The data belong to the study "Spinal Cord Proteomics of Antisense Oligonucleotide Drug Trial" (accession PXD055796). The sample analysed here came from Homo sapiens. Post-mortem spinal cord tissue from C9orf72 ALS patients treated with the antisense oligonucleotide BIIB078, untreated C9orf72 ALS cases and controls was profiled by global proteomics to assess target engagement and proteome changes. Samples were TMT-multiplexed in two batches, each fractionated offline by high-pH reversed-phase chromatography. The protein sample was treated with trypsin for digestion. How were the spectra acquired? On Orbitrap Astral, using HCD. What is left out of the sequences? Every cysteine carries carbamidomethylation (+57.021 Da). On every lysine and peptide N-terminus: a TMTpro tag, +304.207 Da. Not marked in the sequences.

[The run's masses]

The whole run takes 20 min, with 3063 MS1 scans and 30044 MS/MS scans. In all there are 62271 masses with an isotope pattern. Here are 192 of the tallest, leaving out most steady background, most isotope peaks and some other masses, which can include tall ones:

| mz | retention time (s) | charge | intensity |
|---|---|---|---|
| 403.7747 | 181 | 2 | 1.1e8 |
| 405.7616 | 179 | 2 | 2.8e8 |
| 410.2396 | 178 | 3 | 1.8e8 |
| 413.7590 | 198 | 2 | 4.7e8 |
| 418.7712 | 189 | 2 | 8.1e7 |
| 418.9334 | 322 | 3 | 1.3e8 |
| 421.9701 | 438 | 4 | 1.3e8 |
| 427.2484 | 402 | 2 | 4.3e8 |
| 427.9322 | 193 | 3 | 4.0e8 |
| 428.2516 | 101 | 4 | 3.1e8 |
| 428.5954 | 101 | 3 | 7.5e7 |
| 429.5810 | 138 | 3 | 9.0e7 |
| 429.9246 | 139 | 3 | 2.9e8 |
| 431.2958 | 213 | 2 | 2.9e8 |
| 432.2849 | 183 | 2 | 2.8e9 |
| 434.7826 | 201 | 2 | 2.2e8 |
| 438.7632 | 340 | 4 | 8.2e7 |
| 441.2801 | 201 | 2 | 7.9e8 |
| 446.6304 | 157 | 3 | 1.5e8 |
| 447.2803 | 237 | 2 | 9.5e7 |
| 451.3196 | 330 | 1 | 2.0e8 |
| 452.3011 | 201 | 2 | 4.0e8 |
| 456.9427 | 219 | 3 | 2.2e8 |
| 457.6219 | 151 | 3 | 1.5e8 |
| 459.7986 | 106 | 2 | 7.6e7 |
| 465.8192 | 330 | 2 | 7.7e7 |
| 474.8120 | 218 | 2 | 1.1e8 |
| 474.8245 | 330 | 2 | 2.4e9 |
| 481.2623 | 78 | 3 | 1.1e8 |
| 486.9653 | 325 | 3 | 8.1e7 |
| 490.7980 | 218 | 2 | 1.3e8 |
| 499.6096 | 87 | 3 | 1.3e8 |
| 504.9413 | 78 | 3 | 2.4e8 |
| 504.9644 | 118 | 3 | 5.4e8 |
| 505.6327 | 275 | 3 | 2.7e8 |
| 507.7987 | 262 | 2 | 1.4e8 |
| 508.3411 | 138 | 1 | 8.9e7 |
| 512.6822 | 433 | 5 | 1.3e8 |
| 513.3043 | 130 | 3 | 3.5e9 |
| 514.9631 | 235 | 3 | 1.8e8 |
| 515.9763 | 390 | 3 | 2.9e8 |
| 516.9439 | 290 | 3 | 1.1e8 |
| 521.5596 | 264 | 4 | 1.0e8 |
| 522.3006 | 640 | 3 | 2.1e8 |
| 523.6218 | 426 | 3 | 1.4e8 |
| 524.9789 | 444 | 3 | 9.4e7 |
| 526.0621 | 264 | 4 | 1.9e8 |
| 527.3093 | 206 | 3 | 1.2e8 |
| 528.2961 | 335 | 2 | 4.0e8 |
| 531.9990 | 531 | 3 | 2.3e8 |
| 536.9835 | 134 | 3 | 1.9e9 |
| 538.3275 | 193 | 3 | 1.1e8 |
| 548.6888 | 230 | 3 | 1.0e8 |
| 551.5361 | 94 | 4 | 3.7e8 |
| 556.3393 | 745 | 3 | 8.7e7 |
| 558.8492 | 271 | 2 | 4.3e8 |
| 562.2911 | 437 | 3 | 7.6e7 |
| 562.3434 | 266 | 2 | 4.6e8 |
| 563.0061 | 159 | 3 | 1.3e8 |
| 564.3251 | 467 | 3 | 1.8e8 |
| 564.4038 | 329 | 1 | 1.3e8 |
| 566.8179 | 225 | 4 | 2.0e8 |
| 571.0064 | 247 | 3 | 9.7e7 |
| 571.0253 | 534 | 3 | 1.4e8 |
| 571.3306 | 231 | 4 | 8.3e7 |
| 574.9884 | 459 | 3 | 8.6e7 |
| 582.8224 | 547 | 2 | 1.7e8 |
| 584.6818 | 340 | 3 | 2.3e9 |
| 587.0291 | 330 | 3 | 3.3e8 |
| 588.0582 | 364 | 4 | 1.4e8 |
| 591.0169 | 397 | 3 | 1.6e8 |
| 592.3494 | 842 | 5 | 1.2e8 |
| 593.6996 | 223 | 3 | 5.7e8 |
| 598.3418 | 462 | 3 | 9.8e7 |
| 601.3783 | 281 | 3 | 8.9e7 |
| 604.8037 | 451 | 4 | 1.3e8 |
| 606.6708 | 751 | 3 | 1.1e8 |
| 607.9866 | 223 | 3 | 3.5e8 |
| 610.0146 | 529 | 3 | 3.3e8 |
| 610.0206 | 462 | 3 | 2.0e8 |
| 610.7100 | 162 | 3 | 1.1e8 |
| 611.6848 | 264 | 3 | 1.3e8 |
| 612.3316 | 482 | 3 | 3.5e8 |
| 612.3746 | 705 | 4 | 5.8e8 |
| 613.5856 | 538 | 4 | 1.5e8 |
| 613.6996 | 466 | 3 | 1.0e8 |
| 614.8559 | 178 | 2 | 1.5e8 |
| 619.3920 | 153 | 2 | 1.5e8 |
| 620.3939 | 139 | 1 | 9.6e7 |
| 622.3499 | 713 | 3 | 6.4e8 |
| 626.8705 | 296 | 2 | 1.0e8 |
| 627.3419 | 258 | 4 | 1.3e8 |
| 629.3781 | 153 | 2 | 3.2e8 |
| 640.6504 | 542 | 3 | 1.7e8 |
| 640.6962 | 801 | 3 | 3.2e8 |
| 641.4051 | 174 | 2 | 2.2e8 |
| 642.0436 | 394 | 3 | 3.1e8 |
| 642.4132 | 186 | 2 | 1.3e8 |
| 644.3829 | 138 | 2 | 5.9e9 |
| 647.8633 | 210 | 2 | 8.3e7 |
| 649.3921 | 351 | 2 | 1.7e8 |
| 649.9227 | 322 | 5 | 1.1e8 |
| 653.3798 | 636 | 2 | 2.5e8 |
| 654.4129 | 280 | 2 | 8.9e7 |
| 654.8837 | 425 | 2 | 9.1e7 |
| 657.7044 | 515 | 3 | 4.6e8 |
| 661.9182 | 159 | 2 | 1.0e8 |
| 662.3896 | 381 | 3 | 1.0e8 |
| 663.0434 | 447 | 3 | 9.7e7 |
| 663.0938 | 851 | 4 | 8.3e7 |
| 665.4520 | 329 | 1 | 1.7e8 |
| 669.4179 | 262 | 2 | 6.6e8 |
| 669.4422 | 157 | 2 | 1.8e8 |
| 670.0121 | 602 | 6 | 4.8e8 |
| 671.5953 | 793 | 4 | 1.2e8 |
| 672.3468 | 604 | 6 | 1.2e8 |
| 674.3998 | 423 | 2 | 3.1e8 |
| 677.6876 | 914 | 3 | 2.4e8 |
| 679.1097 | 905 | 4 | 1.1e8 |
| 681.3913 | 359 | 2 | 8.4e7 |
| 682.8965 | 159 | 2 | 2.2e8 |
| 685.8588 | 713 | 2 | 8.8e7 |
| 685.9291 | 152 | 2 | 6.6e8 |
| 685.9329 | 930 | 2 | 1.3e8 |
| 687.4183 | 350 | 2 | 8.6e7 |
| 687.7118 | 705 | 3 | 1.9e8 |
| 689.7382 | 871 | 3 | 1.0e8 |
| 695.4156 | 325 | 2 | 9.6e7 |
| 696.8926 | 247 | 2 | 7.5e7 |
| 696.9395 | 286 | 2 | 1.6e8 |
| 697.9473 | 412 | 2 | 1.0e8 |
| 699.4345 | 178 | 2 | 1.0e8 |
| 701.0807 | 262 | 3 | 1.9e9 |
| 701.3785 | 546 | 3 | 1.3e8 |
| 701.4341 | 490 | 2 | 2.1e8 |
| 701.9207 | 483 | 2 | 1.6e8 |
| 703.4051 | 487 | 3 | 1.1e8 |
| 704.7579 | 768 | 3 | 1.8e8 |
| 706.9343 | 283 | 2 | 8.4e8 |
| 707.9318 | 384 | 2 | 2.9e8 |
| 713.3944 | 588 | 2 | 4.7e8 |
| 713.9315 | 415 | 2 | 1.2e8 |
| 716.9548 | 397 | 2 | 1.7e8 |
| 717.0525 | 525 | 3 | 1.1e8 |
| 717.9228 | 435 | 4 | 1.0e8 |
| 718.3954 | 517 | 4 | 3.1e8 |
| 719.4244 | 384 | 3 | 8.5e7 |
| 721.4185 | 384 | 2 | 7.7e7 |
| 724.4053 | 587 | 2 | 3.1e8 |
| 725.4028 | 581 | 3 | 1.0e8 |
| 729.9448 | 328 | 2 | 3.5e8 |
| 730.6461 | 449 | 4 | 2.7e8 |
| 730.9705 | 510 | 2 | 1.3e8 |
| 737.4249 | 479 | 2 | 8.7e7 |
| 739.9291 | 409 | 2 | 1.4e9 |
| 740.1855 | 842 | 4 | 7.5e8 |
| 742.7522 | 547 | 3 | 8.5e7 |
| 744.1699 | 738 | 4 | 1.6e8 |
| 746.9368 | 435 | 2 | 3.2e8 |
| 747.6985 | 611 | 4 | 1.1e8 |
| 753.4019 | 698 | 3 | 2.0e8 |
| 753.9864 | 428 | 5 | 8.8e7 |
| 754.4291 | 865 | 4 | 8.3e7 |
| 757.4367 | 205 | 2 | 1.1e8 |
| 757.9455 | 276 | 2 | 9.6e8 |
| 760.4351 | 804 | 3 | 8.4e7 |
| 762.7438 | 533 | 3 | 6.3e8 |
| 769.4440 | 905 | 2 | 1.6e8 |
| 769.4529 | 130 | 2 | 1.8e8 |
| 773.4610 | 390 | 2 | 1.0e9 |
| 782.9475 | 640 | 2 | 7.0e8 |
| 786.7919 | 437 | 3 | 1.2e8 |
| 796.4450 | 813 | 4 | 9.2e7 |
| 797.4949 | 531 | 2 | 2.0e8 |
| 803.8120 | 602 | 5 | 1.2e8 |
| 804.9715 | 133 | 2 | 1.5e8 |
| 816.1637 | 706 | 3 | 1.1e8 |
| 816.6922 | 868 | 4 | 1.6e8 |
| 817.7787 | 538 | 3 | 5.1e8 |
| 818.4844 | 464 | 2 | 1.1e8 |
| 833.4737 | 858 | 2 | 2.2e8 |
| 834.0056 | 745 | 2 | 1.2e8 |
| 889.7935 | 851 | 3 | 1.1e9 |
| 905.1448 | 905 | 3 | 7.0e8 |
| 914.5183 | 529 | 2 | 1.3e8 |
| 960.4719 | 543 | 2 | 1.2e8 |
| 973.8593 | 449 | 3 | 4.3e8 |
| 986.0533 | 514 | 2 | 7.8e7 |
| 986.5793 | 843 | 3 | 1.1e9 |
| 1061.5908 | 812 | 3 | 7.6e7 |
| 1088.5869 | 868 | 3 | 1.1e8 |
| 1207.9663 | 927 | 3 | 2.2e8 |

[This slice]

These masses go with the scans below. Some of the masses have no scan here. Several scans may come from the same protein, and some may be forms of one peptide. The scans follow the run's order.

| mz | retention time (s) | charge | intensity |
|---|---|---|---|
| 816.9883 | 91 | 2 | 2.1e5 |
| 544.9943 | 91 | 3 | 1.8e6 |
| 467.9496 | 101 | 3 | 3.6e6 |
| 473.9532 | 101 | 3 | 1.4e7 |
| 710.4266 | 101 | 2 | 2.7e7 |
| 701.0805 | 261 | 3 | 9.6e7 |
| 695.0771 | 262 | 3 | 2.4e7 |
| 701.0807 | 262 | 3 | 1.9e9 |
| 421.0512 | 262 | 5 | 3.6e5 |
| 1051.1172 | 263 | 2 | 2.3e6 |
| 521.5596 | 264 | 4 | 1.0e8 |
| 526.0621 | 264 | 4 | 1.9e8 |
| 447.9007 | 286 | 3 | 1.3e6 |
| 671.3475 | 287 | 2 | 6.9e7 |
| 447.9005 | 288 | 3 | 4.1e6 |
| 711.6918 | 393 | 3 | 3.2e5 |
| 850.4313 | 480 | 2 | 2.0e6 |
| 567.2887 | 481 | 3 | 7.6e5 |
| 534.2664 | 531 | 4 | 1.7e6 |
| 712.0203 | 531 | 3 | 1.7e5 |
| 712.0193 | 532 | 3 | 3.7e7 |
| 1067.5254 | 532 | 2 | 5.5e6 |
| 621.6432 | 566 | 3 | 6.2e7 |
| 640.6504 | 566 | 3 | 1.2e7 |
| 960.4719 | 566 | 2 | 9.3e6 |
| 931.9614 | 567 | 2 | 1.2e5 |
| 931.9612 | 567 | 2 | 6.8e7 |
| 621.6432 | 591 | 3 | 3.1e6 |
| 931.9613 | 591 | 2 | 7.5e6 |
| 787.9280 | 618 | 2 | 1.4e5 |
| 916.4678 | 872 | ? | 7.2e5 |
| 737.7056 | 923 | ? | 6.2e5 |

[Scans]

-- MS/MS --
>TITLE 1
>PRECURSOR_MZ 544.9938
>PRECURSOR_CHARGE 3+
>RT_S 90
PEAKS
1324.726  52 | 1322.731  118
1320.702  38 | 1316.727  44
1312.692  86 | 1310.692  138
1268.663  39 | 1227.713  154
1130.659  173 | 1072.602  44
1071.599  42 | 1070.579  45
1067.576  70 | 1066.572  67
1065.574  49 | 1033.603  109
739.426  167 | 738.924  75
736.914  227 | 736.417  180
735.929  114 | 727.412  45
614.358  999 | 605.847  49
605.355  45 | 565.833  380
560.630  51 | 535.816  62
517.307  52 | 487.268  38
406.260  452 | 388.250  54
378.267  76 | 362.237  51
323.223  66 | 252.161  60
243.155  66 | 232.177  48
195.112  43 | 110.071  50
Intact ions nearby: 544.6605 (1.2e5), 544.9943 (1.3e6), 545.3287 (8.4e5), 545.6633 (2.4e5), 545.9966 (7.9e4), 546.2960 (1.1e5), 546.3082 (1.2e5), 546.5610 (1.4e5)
Possible identities:
  TPPPSQGKGR, good
From: Myelin basic protein (MBP, P02686)
Ion assignments:
1033.603,y7
517.307,y7^2
1130.659,y8 +P
565.833,y8^2
1227.713,y9 +P
614.358,y9^2
406.260,b1 +T
605.355,y9-H2O^2
605.847,y9-NH3^2
378.267,a1
195.112,int(PP)

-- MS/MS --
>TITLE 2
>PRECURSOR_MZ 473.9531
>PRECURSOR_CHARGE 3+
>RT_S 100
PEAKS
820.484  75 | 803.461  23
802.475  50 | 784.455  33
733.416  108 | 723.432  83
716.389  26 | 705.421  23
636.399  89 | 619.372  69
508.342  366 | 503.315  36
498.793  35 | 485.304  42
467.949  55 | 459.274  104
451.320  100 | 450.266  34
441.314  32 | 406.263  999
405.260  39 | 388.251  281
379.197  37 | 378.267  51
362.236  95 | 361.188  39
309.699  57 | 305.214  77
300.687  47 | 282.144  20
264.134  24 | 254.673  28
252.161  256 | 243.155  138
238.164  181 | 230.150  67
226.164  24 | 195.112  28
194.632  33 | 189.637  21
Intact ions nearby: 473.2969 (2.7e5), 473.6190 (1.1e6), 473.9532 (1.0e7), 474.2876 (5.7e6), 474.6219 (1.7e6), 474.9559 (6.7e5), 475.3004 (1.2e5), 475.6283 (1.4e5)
Against scan 1, this peptide measures about 213.12 Da lighter. Recurring here: that scan's b1. Shifted by that mass, divided by the ion's charge: that scan's y7 to 820.484 (y5 here), y8^2 to 459.274 (y6^2 here).
Possible identities:
  TPPPSQGK, firm
From: Myelin basic protein (MBP, P02686)
Ion assignments:
451.320,y1 +K
226.164,y1^2
508.342,y2 +G
254.673,y2^2
636.399,y3 +Q
723.432,y4 +S
820.484,y5 +P
459.274,y6^2 +P
406.263,b1 +T
503.315,b2 +P
784.455,b5 +PPS
619.372,y3-NH3
705.421,y4-H2O
802.475,y5-H2O
803.461,y5-NH3
450.266,y6-H2O^2
498.793,y7-H2O^2
485.304,b2-H2O
378.267,a1
467.949,parent-H2O^3
195.112,int(PP)
264.134,int(PPS-H2O)
282.144,int(PPS)
379.197,int(PPPS)
305.214,cleaved tag

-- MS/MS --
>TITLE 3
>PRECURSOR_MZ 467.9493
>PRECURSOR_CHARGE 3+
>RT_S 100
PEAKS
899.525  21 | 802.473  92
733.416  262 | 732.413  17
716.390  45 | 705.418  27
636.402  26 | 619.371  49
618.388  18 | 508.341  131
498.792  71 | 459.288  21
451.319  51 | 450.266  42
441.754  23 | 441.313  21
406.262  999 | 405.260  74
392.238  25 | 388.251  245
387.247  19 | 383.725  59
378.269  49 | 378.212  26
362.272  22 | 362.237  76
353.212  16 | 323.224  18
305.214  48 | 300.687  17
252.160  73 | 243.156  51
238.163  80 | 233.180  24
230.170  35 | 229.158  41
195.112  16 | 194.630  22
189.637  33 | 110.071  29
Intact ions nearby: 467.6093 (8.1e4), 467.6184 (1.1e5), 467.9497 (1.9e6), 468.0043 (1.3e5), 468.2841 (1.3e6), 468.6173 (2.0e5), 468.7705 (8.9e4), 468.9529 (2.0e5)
Compared with scan 2, this peptide measures about 18.01 Da lighter. Recurring here: that scan's b1, y1, y2 and y3. Shifted by that mass, divided by the ion's charge: scan 2's y4 to 705.418, y5 to 802.473, y6^2 to 450.266.
Possible identities:
  TPPPS(-18.01)QGK, good
From: Myelin basic protein (MBP, P02686)
Ion assignments:
451.319,y1 +K
508.341,y2 +G
636.402,y3 +Q
705.418,y4 +S(-18.01)
353.212,y4^2
802.473,y5 +P
899.525,y6 +P
450.266,y6^2
498.792,y7^2 +P
406.262,b1 +T
618.388,y3-H2O
619.371,y3-NH3
441.754,y6-NH3^2
378.269,a1
195.112,int(PP)
305.214,cleaved tag

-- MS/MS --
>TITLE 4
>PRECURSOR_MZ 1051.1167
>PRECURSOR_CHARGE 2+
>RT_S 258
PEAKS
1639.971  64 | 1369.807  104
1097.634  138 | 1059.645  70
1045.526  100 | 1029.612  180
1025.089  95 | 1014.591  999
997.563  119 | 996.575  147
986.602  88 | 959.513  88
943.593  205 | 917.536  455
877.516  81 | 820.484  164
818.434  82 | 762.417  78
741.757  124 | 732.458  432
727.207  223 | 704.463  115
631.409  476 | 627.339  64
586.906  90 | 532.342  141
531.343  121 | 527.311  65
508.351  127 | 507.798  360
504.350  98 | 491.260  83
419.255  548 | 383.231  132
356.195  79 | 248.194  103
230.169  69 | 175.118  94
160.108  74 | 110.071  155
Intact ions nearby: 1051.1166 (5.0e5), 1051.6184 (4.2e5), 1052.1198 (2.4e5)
Possible identities:
  NIVTPRTPPPSQGK at M+1, good
From: Myelin basic protein (MBP, P02686)
Ion assignments:
820.484,y5
917.536,y6 +P
1014.591,y7 +P
507.798,y7^2
419.255,b1 +N
532.342,b2 +I
631.409,b3 +V
732.458,b4 +T
996.575,y7-H2O
997.563,y7-NH3
1097.634,y8-H2O
504.350,a2
704.463,a4

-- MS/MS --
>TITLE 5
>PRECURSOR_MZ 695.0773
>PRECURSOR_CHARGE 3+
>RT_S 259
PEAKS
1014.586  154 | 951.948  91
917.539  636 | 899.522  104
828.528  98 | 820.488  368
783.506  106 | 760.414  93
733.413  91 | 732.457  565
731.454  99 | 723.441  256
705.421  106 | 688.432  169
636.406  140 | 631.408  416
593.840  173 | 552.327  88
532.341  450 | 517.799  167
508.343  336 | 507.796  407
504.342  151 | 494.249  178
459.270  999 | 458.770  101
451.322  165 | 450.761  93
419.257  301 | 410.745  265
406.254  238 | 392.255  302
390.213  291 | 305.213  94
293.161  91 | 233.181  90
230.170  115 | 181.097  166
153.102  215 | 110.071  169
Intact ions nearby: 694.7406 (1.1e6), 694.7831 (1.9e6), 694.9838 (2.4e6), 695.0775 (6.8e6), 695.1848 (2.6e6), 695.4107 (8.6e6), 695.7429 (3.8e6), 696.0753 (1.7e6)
Possible identities: unknown

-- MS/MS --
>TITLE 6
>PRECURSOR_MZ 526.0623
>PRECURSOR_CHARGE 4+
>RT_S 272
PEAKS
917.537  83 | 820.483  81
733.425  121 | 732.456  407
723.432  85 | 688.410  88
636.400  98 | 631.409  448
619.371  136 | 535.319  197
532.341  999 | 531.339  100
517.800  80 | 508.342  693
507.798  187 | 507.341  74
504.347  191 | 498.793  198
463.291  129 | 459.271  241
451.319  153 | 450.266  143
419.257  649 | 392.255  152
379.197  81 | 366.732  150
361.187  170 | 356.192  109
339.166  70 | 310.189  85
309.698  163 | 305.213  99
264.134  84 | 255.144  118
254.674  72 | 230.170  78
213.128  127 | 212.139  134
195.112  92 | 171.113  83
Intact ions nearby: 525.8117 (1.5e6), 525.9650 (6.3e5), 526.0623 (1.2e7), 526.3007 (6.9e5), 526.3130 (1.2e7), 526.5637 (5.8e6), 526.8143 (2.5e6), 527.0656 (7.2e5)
Relative to scan 2, this peptide measures about 681.38 Da heavier. Shared peaks include that scan's y1, y2, y2^2, y3, y4, y5 and y6^2.
Possible identities:
  NIVTPR(+0.98)TPPPSQGK, good
From: Myelin basic protein (MBP, P02686)
Ion assignments:
451.319,y1 +K
508.342,y2 +G
254.674,y2^2
636.400,y3 +Q
723.432,y4 +S
820.483,y5 +P
917.537,y6 +P
459.271,y6^2
507.798,y7^2 +P
419.257,b1 +N
532.341,b2 +I
631.409,b3 +V
732.456,b4 +T
733.425,b11^2
619.371,y3-NH3
310.189,y3-NH3^2
450.266,y6-H2O^2
498.793,y7-H2O^2
535.319,b7-H2O^2
504.347,a2
195.112,int(PP)
255.144,int(PR(+0.98))
356.192,int(TPR(+0.98))
379.197,int(PPPS)
305.213,cleaved tag

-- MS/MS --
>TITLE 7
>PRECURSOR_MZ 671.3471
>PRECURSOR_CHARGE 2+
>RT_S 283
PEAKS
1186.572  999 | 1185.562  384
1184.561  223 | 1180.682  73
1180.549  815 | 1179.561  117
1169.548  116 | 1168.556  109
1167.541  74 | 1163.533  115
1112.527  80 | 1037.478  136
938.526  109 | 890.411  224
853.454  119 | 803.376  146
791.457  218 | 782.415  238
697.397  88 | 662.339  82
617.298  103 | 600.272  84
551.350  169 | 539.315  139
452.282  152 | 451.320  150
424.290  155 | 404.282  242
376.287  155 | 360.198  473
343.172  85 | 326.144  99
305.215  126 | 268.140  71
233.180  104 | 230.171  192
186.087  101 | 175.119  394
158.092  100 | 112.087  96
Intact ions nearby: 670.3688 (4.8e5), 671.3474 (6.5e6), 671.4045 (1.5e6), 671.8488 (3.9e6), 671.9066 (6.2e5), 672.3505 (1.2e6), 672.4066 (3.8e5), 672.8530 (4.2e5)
Possible identities:
  FSWGAEGQR, firm
From: Myelin basic protein (MBP, P02686)
Ion assignments:
175.119,y1 +R
360.198,y3 +GQ
617.298,y6 +GAE
803.376,y7 +W
890.411,y8 +S
452.282,b1 +F
539.315,b2 +S
782.415,b4 +WG
853.454,b5 +A
158.092,y1-NH3
343.172,y3-NH3
600.272,y6-NH3
424.290,a1
697.397,a3
662.339,parent-H2O^2
112.087,Imm-R-NH3
305.215,cleaved tag

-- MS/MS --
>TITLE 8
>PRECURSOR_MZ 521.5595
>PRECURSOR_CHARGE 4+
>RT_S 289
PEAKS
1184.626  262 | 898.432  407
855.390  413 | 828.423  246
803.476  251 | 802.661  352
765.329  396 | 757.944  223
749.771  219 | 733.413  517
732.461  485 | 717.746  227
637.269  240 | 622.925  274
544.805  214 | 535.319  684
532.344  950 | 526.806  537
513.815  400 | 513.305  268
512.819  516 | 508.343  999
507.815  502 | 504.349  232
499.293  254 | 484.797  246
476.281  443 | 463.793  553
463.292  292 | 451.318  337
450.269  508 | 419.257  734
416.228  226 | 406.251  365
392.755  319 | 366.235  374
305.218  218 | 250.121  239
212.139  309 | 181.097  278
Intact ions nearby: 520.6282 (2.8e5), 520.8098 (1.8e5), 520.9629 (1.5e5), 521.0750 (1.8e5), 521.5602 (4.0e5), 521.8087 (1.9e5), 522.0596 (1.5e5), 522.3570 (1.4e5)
Possible identities: no confident match

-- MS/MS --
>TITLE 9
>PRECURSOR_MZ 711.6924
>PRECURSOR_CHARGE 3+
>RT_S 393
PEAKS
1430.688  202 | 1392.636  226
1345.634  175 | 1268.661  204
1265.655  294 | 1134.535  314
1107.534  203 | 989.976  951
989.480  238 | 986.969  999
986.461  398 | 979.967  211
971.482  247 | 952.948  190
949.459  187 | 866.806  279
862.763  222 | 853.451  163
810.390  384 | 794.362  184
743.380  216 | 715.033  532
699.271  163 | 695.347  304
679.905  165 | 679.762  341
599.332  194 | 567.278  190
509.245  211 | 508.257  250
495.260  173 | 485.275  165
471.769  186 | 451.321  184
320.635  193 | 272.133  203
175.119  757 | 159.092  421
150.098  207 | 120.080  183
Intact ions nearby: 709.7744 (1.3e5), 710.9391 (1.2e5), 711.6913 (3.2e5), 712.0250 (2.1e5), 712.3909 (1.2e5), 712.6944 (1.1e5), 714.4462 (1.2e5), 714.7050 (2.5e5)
Possible identities:
  FSWGAEGQRPGFGYGGR, good
From: Myelin basic protein (MBP, P02686)
Ion assignments:
175.119,y1 +R
509.245,y5
810.390,y8 +PGF
853.451,b5
979.967,b16^2
272.133,y3-NH3
949.459,y9-NH3
1134.535,y11-NH3
120.080,Imm-F
159.092,Imm-W

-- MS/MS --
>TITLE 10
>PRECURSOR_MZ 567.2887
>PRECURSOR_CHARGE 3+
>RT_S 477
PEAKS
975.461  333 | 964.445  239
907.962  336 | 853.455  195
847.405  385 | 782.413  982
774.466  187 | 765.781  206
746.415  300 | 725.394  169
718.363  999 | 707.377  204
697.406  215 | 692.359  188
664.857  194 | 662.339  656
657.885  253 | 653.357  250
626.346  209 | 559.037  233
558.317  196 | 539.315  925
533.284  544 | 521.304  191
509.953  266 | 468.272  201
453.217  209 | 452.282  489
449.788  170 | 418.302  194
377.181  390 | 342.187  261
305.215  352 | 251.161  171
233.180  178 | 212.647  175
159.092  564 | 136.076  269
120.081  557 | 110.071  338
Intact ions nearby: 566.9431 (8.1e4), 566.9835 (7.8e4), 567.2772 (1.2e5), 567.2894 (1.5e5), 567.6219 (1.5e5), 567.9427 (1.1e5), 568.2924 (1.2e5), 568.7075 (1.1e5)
Compared with scan 7, this peptide measures about 358.16 Da heavier. The peaks in common include scan 7's b1, b2, b4 and b5. Moved by the same mass: scan 7's y1 to 533.284 (y5 here), y3 to 718.363 (y7 here), y6 to 975.461 (y10 here).
Possible identities:
  FSWGAEGQRPGFG, firm
From: Myelin basic protein (MBP, P02686)
Ion assignments:
377.181,y4
533.284,y5 +R
718.363,y7 +GQ
847.405,y8 +E
975.461,y10 +GA
452.282,b1 +F
539.315,b2 +S
725.394,b3 +W
782.413,b4 +G
853.455,b5 +A
662.339,b9^2
521.304,b2-H2O
707.377,b3-H2O
697.406,a3
342.187,int(GQR)
120.081,Imm-F
159.092,Imm-W
305.215,cleaved tag

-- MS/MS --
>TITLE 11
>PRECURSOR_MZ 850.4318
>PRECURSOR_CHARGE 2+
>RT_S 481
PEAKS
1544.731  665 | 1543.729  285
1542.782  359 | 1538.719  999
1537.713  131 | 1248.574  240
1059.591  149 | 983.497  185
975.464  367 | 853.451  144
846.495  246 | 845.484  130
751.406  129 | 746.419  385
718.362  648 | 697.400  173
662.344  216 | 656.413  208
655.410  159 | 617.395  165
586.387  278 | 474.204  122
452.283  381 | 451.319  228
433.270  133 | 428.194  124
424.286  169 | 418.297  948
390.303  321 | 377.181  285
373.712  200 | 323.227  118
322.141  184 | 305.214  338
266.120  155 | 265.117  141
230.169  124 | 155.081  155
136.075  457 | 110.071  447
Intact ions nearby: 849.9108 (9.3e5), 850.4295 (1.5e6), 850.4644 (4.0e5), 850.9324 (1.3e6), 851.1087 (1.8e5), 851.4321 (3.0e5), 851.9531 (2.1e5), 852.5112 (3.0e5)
Same neutral mass as scan 10, at another charge and at about the same time. Shared peaks include scan 10's b1, b5, b9^2, y4, y7 and y10.
Possible identities:
  FSWGAEGQRPGFG, tentative
From: Myelin basic protein (MBP, P02686), if the peptide is right
Ion assignments:
377.181,y4
718.362,y7 +GQR
975.464,y10 +GAE
1248.574,y12 +SW
452.283,b1 +F
853.451,b5
662.344,b9^2
424.286,a1
697.400,a3
305.214,cleaved tag

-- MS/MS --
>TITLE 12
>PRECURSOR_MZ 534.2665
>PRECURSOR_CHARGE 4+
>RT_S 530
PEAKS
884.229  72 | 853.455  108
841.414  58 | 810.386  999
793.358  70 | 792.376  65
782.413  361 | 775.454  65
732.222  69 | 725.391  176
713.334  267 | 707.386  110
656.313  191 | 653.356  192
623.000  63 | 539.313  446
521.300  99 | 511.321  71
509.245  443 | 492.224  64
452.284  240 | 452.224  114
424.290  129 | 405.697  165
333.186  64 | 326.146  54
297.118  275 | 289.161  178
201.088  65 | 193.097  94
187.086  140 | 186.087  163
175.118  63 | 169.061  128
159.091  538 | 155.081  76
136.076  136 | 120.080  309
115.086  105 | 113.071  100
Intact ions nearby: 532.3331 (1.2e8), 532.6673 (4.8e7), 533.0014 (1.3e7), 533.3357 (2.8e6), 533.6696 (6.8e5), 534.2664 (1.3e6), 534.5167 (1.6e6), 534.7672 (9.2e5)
Compared with scan 9, the neutral mass is about 0.98 Da heavier. Shared peaks include scan 9's b5, y1, y5 and y8.
Possible identities:
  FSWGAEGQ(+0.98)RPGFGYGGR, good
From: Myelin basic protein (MBP, P02686)
Ion assignments:
175.118,y1 +R
289.161,y3 +GG
452.224,y4 +Y
509.245,y5 +G
656.313,y6 +F
713.334,y7 +G
810.386,y8 +P
405.697,y8^2
452.284,b1 +F
539.313,b2 +S
725.391,b3 +W
782.413,b4 +G
853.455,b5 +A
793.358,y8-NH3
521.300,b2-H2O
707.386,b3-H2O
424.290,a1
511.321,a2
155.081,int(PG)
201.088,int(AE)
120.080,Imm-F
136.076,Imm-Y
159.091,Imm-W

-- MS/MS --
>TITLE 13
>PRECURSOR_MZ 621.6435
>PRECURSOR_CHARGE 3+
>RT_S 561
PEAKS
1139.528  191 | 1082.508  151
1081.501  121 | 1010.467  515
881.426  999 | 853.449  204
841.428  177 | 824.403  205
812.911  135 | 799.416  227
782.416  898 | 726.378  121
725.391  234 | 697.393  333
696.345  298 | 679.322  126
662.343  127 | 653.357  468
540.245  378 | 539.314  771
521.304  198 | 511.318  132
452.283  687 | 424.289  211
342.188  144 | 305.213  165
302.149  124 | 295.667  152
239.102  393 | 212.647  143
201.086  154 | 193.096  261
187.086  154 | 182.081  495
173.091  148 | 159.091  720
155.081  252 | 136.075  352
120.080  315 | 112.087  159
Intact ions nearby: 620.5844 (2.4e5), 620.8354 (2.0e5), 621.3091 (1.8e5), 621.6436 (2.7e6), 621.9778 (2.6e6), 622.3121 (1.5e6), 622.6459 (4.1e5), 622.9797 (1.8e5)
Compared with scan 10, this peptide measures about 163.06 Da heavier. Shared peaks include that scan's b1, b2, b3, b4, b5 and b9^2. Moved by the same mass: that scan's y4 to 540.245 (y5 here), y5 to 696.345 (y6 here), y7 to 881.426 (y8 here), y8 to 1010.467 (y9 here).
Possible identities:
  FSWGAEGQRPGFGY, firm
From: Myelin basic protein (MBP, P02686)
Ion assignments:
182.081,y1 +Y
239.102,y2 +G
540.245,y5 +PGF
696.345,y6 +R
824.403,y7 +Q
881.426,y8 +G
1010.467,y9 +E
1081.501,y10 +A
452.283,b1 +F
539.314,b2 +S
725.391,b3 +W
782.416,b4 +G
853.449,b5 +A
662.343,b9^2
812.911,b12^2 +PGF
841.428,b13^2 +G
679.322,y6-NH3
521.304,b2-H2O
424.289,a1
511.318,a2
697.393,a3
155.081,int(PG)
173.091,int(AE-CO)
201.086,int(AE)
302.149,int(PGF)
342.188,int(GQR)
112.087,Imm-R-NH3
120.080,Imm-F
136.075,Imm-Y
159.091,Imm-W
305.213,cleaved tag
1082.508,y10+i

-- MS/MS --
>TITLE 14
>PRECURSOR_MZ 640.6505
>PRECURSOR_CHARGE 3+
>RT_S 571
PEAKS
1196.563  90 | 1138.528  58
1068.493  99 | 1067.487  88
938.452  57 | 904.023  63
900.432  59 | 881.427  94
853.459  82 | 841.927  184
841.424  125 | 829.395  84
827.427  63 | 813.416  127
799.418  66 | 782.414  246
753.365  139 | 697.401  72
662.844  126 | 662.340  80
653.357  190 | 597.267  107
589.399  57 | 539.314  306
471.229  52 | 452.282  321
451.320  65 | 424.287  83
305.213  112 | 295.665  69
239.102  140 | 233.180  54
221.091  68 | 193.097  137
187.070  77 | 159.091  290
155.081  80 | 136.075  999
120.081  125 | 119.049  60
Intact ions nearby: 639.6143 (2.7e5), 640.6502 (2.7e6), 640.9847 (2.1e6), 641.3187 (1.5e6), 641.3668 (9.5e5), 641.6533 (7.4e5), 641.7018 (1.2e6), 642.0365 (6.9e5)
Compared with scan 13, this peptide measures about 57.02 Da heavier. The two peak together, so the shorter may have broken off the longer in the ion source. The peaks in common include that scan's b1, b2, b4, b5, b9^2 and b13^2. Moved by the same mass: scan 13's y1 to 239.102 (y2 here), y5 to 597.267 (y6 here), y6 to 753.365 (y7 here), y7 to 881.427 (y8 here), y8 to 938.452 (y9 here).
Possible identities:
  FSWGAEGQRPGFGYG, firm
From: Myelin basic protein (MBP, P02686)
Ion assignments:
239.102,y2 +YG
597.267,y6
753.365,y7 +R
881.427,y8 +Q
938.452,y9 +G
1067.487,y10 +E
1138.528,y11 +A
452.282,b1 +F
539.314,b2 +S
782.414,b4 +WG
853.459,b5 +A
662.340,b9^2
841.424,b13^2
221.091,y2-H2O
424.287,a1
697.401,a3
155.081,int(PG)
187.070,int(EG)
471.229,int(EGQR)
120.081,Imm-F
136.075,Imm-Y
159.091,Imm-W
305.213,cleaved tag
662.844,b9^2+i
841.927,b13^2+i
1068.493,y10+i

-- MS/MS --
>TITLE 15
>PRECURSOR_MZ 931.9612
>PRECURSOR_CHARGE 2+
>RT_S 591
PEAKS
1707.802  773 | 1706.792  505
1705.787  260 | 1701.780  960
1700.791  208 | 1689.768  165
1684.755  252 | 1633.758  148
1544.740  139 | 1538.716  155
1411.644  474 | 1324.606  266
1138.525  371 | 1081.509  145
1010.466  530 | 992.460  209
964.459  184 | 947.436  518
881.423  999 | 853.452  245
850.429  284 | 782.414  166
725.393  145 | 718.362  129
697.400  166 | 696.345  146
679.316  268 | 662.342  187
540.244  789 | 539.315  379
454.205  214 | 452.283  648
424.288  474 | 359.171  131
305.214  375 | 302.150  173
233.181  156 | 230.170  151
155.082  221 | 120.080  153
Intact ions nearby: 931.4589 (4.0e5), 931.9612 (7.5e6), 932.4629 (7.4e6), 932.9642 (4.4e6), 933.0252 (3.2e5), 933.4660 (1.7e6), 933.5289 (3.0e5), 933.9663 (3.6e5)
The same neutral mass as scan 13, at another charge and at about the same time. Recurring here: scan 13's b4, b5, b9^2, y5, y6, y8, y9 and y10.
Possible identities:
  FSWGAEGQRPGFGY, firm
From: Myelin basic protein (MBP, P02686)
Ion assignments:
540.244,y5
696.345,y6 +R
881.423,y8 +GQ
1010.466,y9 +E
1081.509,y10 +A
1138.525,y11 +G
1324.606,y12 +W
1411.644,y13 +S
452.283,b1 +F
539.315,b2 +S
725.393,b3 +W
782.414,b4 +G
853.452,b5 +A
662.342,b9^2
679.316,y6-NH3
992.460,y9-H2O
424.288,a1
697.400,a3
155.082,int(PG)
302.150,int(PGF)
359.171,int(PGFG)
120.080,Imm-F
305.214,cleaved tag

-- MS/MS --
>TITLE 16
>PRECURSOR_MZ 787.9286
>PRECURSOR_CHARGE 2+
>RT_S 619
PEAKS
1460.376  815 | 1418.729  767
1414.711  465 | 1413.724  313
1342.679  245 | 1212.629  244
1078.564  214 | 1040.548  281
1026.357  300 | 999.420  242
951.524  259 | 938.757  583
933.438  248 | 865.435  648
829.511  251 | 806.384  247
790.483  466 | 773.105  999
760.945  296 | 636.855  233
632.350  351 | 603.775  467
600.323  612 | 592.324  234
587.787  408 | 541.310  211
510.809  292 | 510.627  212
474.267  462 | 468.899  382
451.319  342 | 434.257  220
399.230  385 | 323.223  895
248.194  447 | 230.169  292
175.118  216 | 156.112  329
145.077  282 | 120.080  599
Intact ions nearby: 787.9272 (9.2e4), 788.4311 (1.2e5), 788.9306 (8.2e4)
Possible identities:
  ETSNFGFSLLR, good
From: Protein Z-dependent protease inhibitor (SERPINA10, Q9UK55)
Ion assignments:
175.118,y1 +R
1040.548,y9
434.257,b1 +E
865.435,b5-H2O
120.080,Imm-F

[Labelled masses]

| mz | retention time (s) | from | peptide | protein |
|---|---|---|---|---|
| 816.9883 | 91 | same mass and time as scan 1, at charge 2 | TPPPSQGKGR | MBP |
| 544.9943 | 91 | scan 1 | TPPPSQGKGR | MBP |
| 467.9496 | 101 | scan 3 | TPPPS(-18.01)QGK | MBP |
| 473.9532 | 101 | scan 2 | TPPPSQGK | MBP |
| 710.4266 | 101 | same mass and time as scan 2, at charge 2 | TPPPSQGK | MBP |
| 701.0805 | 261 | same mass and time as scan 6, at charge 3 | NIVTPR(+0.98)TPPPSQGK | MBP |
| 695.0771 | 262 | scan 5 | unlabelled | - |
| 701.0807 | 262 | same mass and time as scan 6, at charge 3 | NIVTPR(+0.98)TPPPSQGK | MBP |
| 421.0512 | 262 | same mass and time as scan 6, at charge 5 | NIVTPR(+0.98)TPPPSQGK | MBP |
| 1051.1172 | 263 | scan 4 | NIVTPRTPPPSQGK at M+1 | MBP |
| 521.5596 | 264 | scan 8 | unlabelled | - |
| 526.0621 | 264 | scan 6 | NIVTPR(+0.98)TPPPSQGK | MBP |
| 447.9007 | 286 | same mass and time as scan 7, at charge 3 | FSWGAEGQR | MBP |
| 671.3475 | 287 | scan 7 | FSWGAEGQR | MBP |
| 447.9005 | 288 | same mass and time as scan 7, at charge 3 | FSWGAEGQR | MBP |
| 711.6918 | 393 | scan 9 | FSWGAEGQRPGFGYGGR | MBP |
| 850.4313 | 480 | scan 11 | FSWGAEGQRPGFG (uncertain) | MBP, if the peptide is right |
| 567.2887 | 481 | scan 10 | FSWGAEGQRPGFG | MBP |
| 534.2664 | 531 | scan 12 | FSWGAEGQ(+0.98)RPGFGYGGR | MBP |
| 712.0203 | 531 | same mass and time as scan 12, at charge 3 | FSWGAEGQ(+0.98)RPGFGYGGR | MBP |
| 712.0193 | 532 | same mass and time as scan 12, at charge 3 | FSWGAEGQ(+0.98)RPGFGYGGR | MBP |
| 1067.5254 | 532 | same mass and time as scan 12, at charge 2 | FSWGAEGQ(+0.98)RPGFGYGGR | MBP |
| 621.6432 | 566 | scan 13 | FSWGAEGQRPGFGY | MBP |
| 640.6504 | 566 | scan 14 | FSWGAEGQRPGFGYG | MBP |
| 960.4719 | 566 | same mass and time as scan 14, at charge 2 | FSWGAEGQRPGFGYG | MBP |
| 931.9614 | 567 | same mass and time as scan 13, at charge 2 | FSWGAEGQRPGFGY | MBP |
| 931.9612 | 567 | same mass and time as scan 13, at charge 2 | FSWGAEGQRPGFGY | MBP |
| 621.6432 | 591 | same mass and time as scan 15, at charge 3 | FSWGAEGQRPGFGY | MBP |
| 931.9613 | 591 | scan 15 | FSWGAEGQRPGFGY | MBP |
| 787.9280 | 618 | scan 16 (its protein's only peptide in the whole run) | ETSNFGFSLLR | SERPINA10 (rests on one peptide) |
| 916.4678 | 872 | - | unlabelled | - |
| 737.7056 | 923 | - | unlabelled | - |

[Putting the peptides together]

- Scans 1, 2, 3, 4, 6, 7, 9, 10, 12, 13, 14 and 15: 8 peptides of Myelin basic protein (MBP, P02686). These scans cover residues 226-241 and 248-264 of its 304 residues. Scan 11 may belong here too.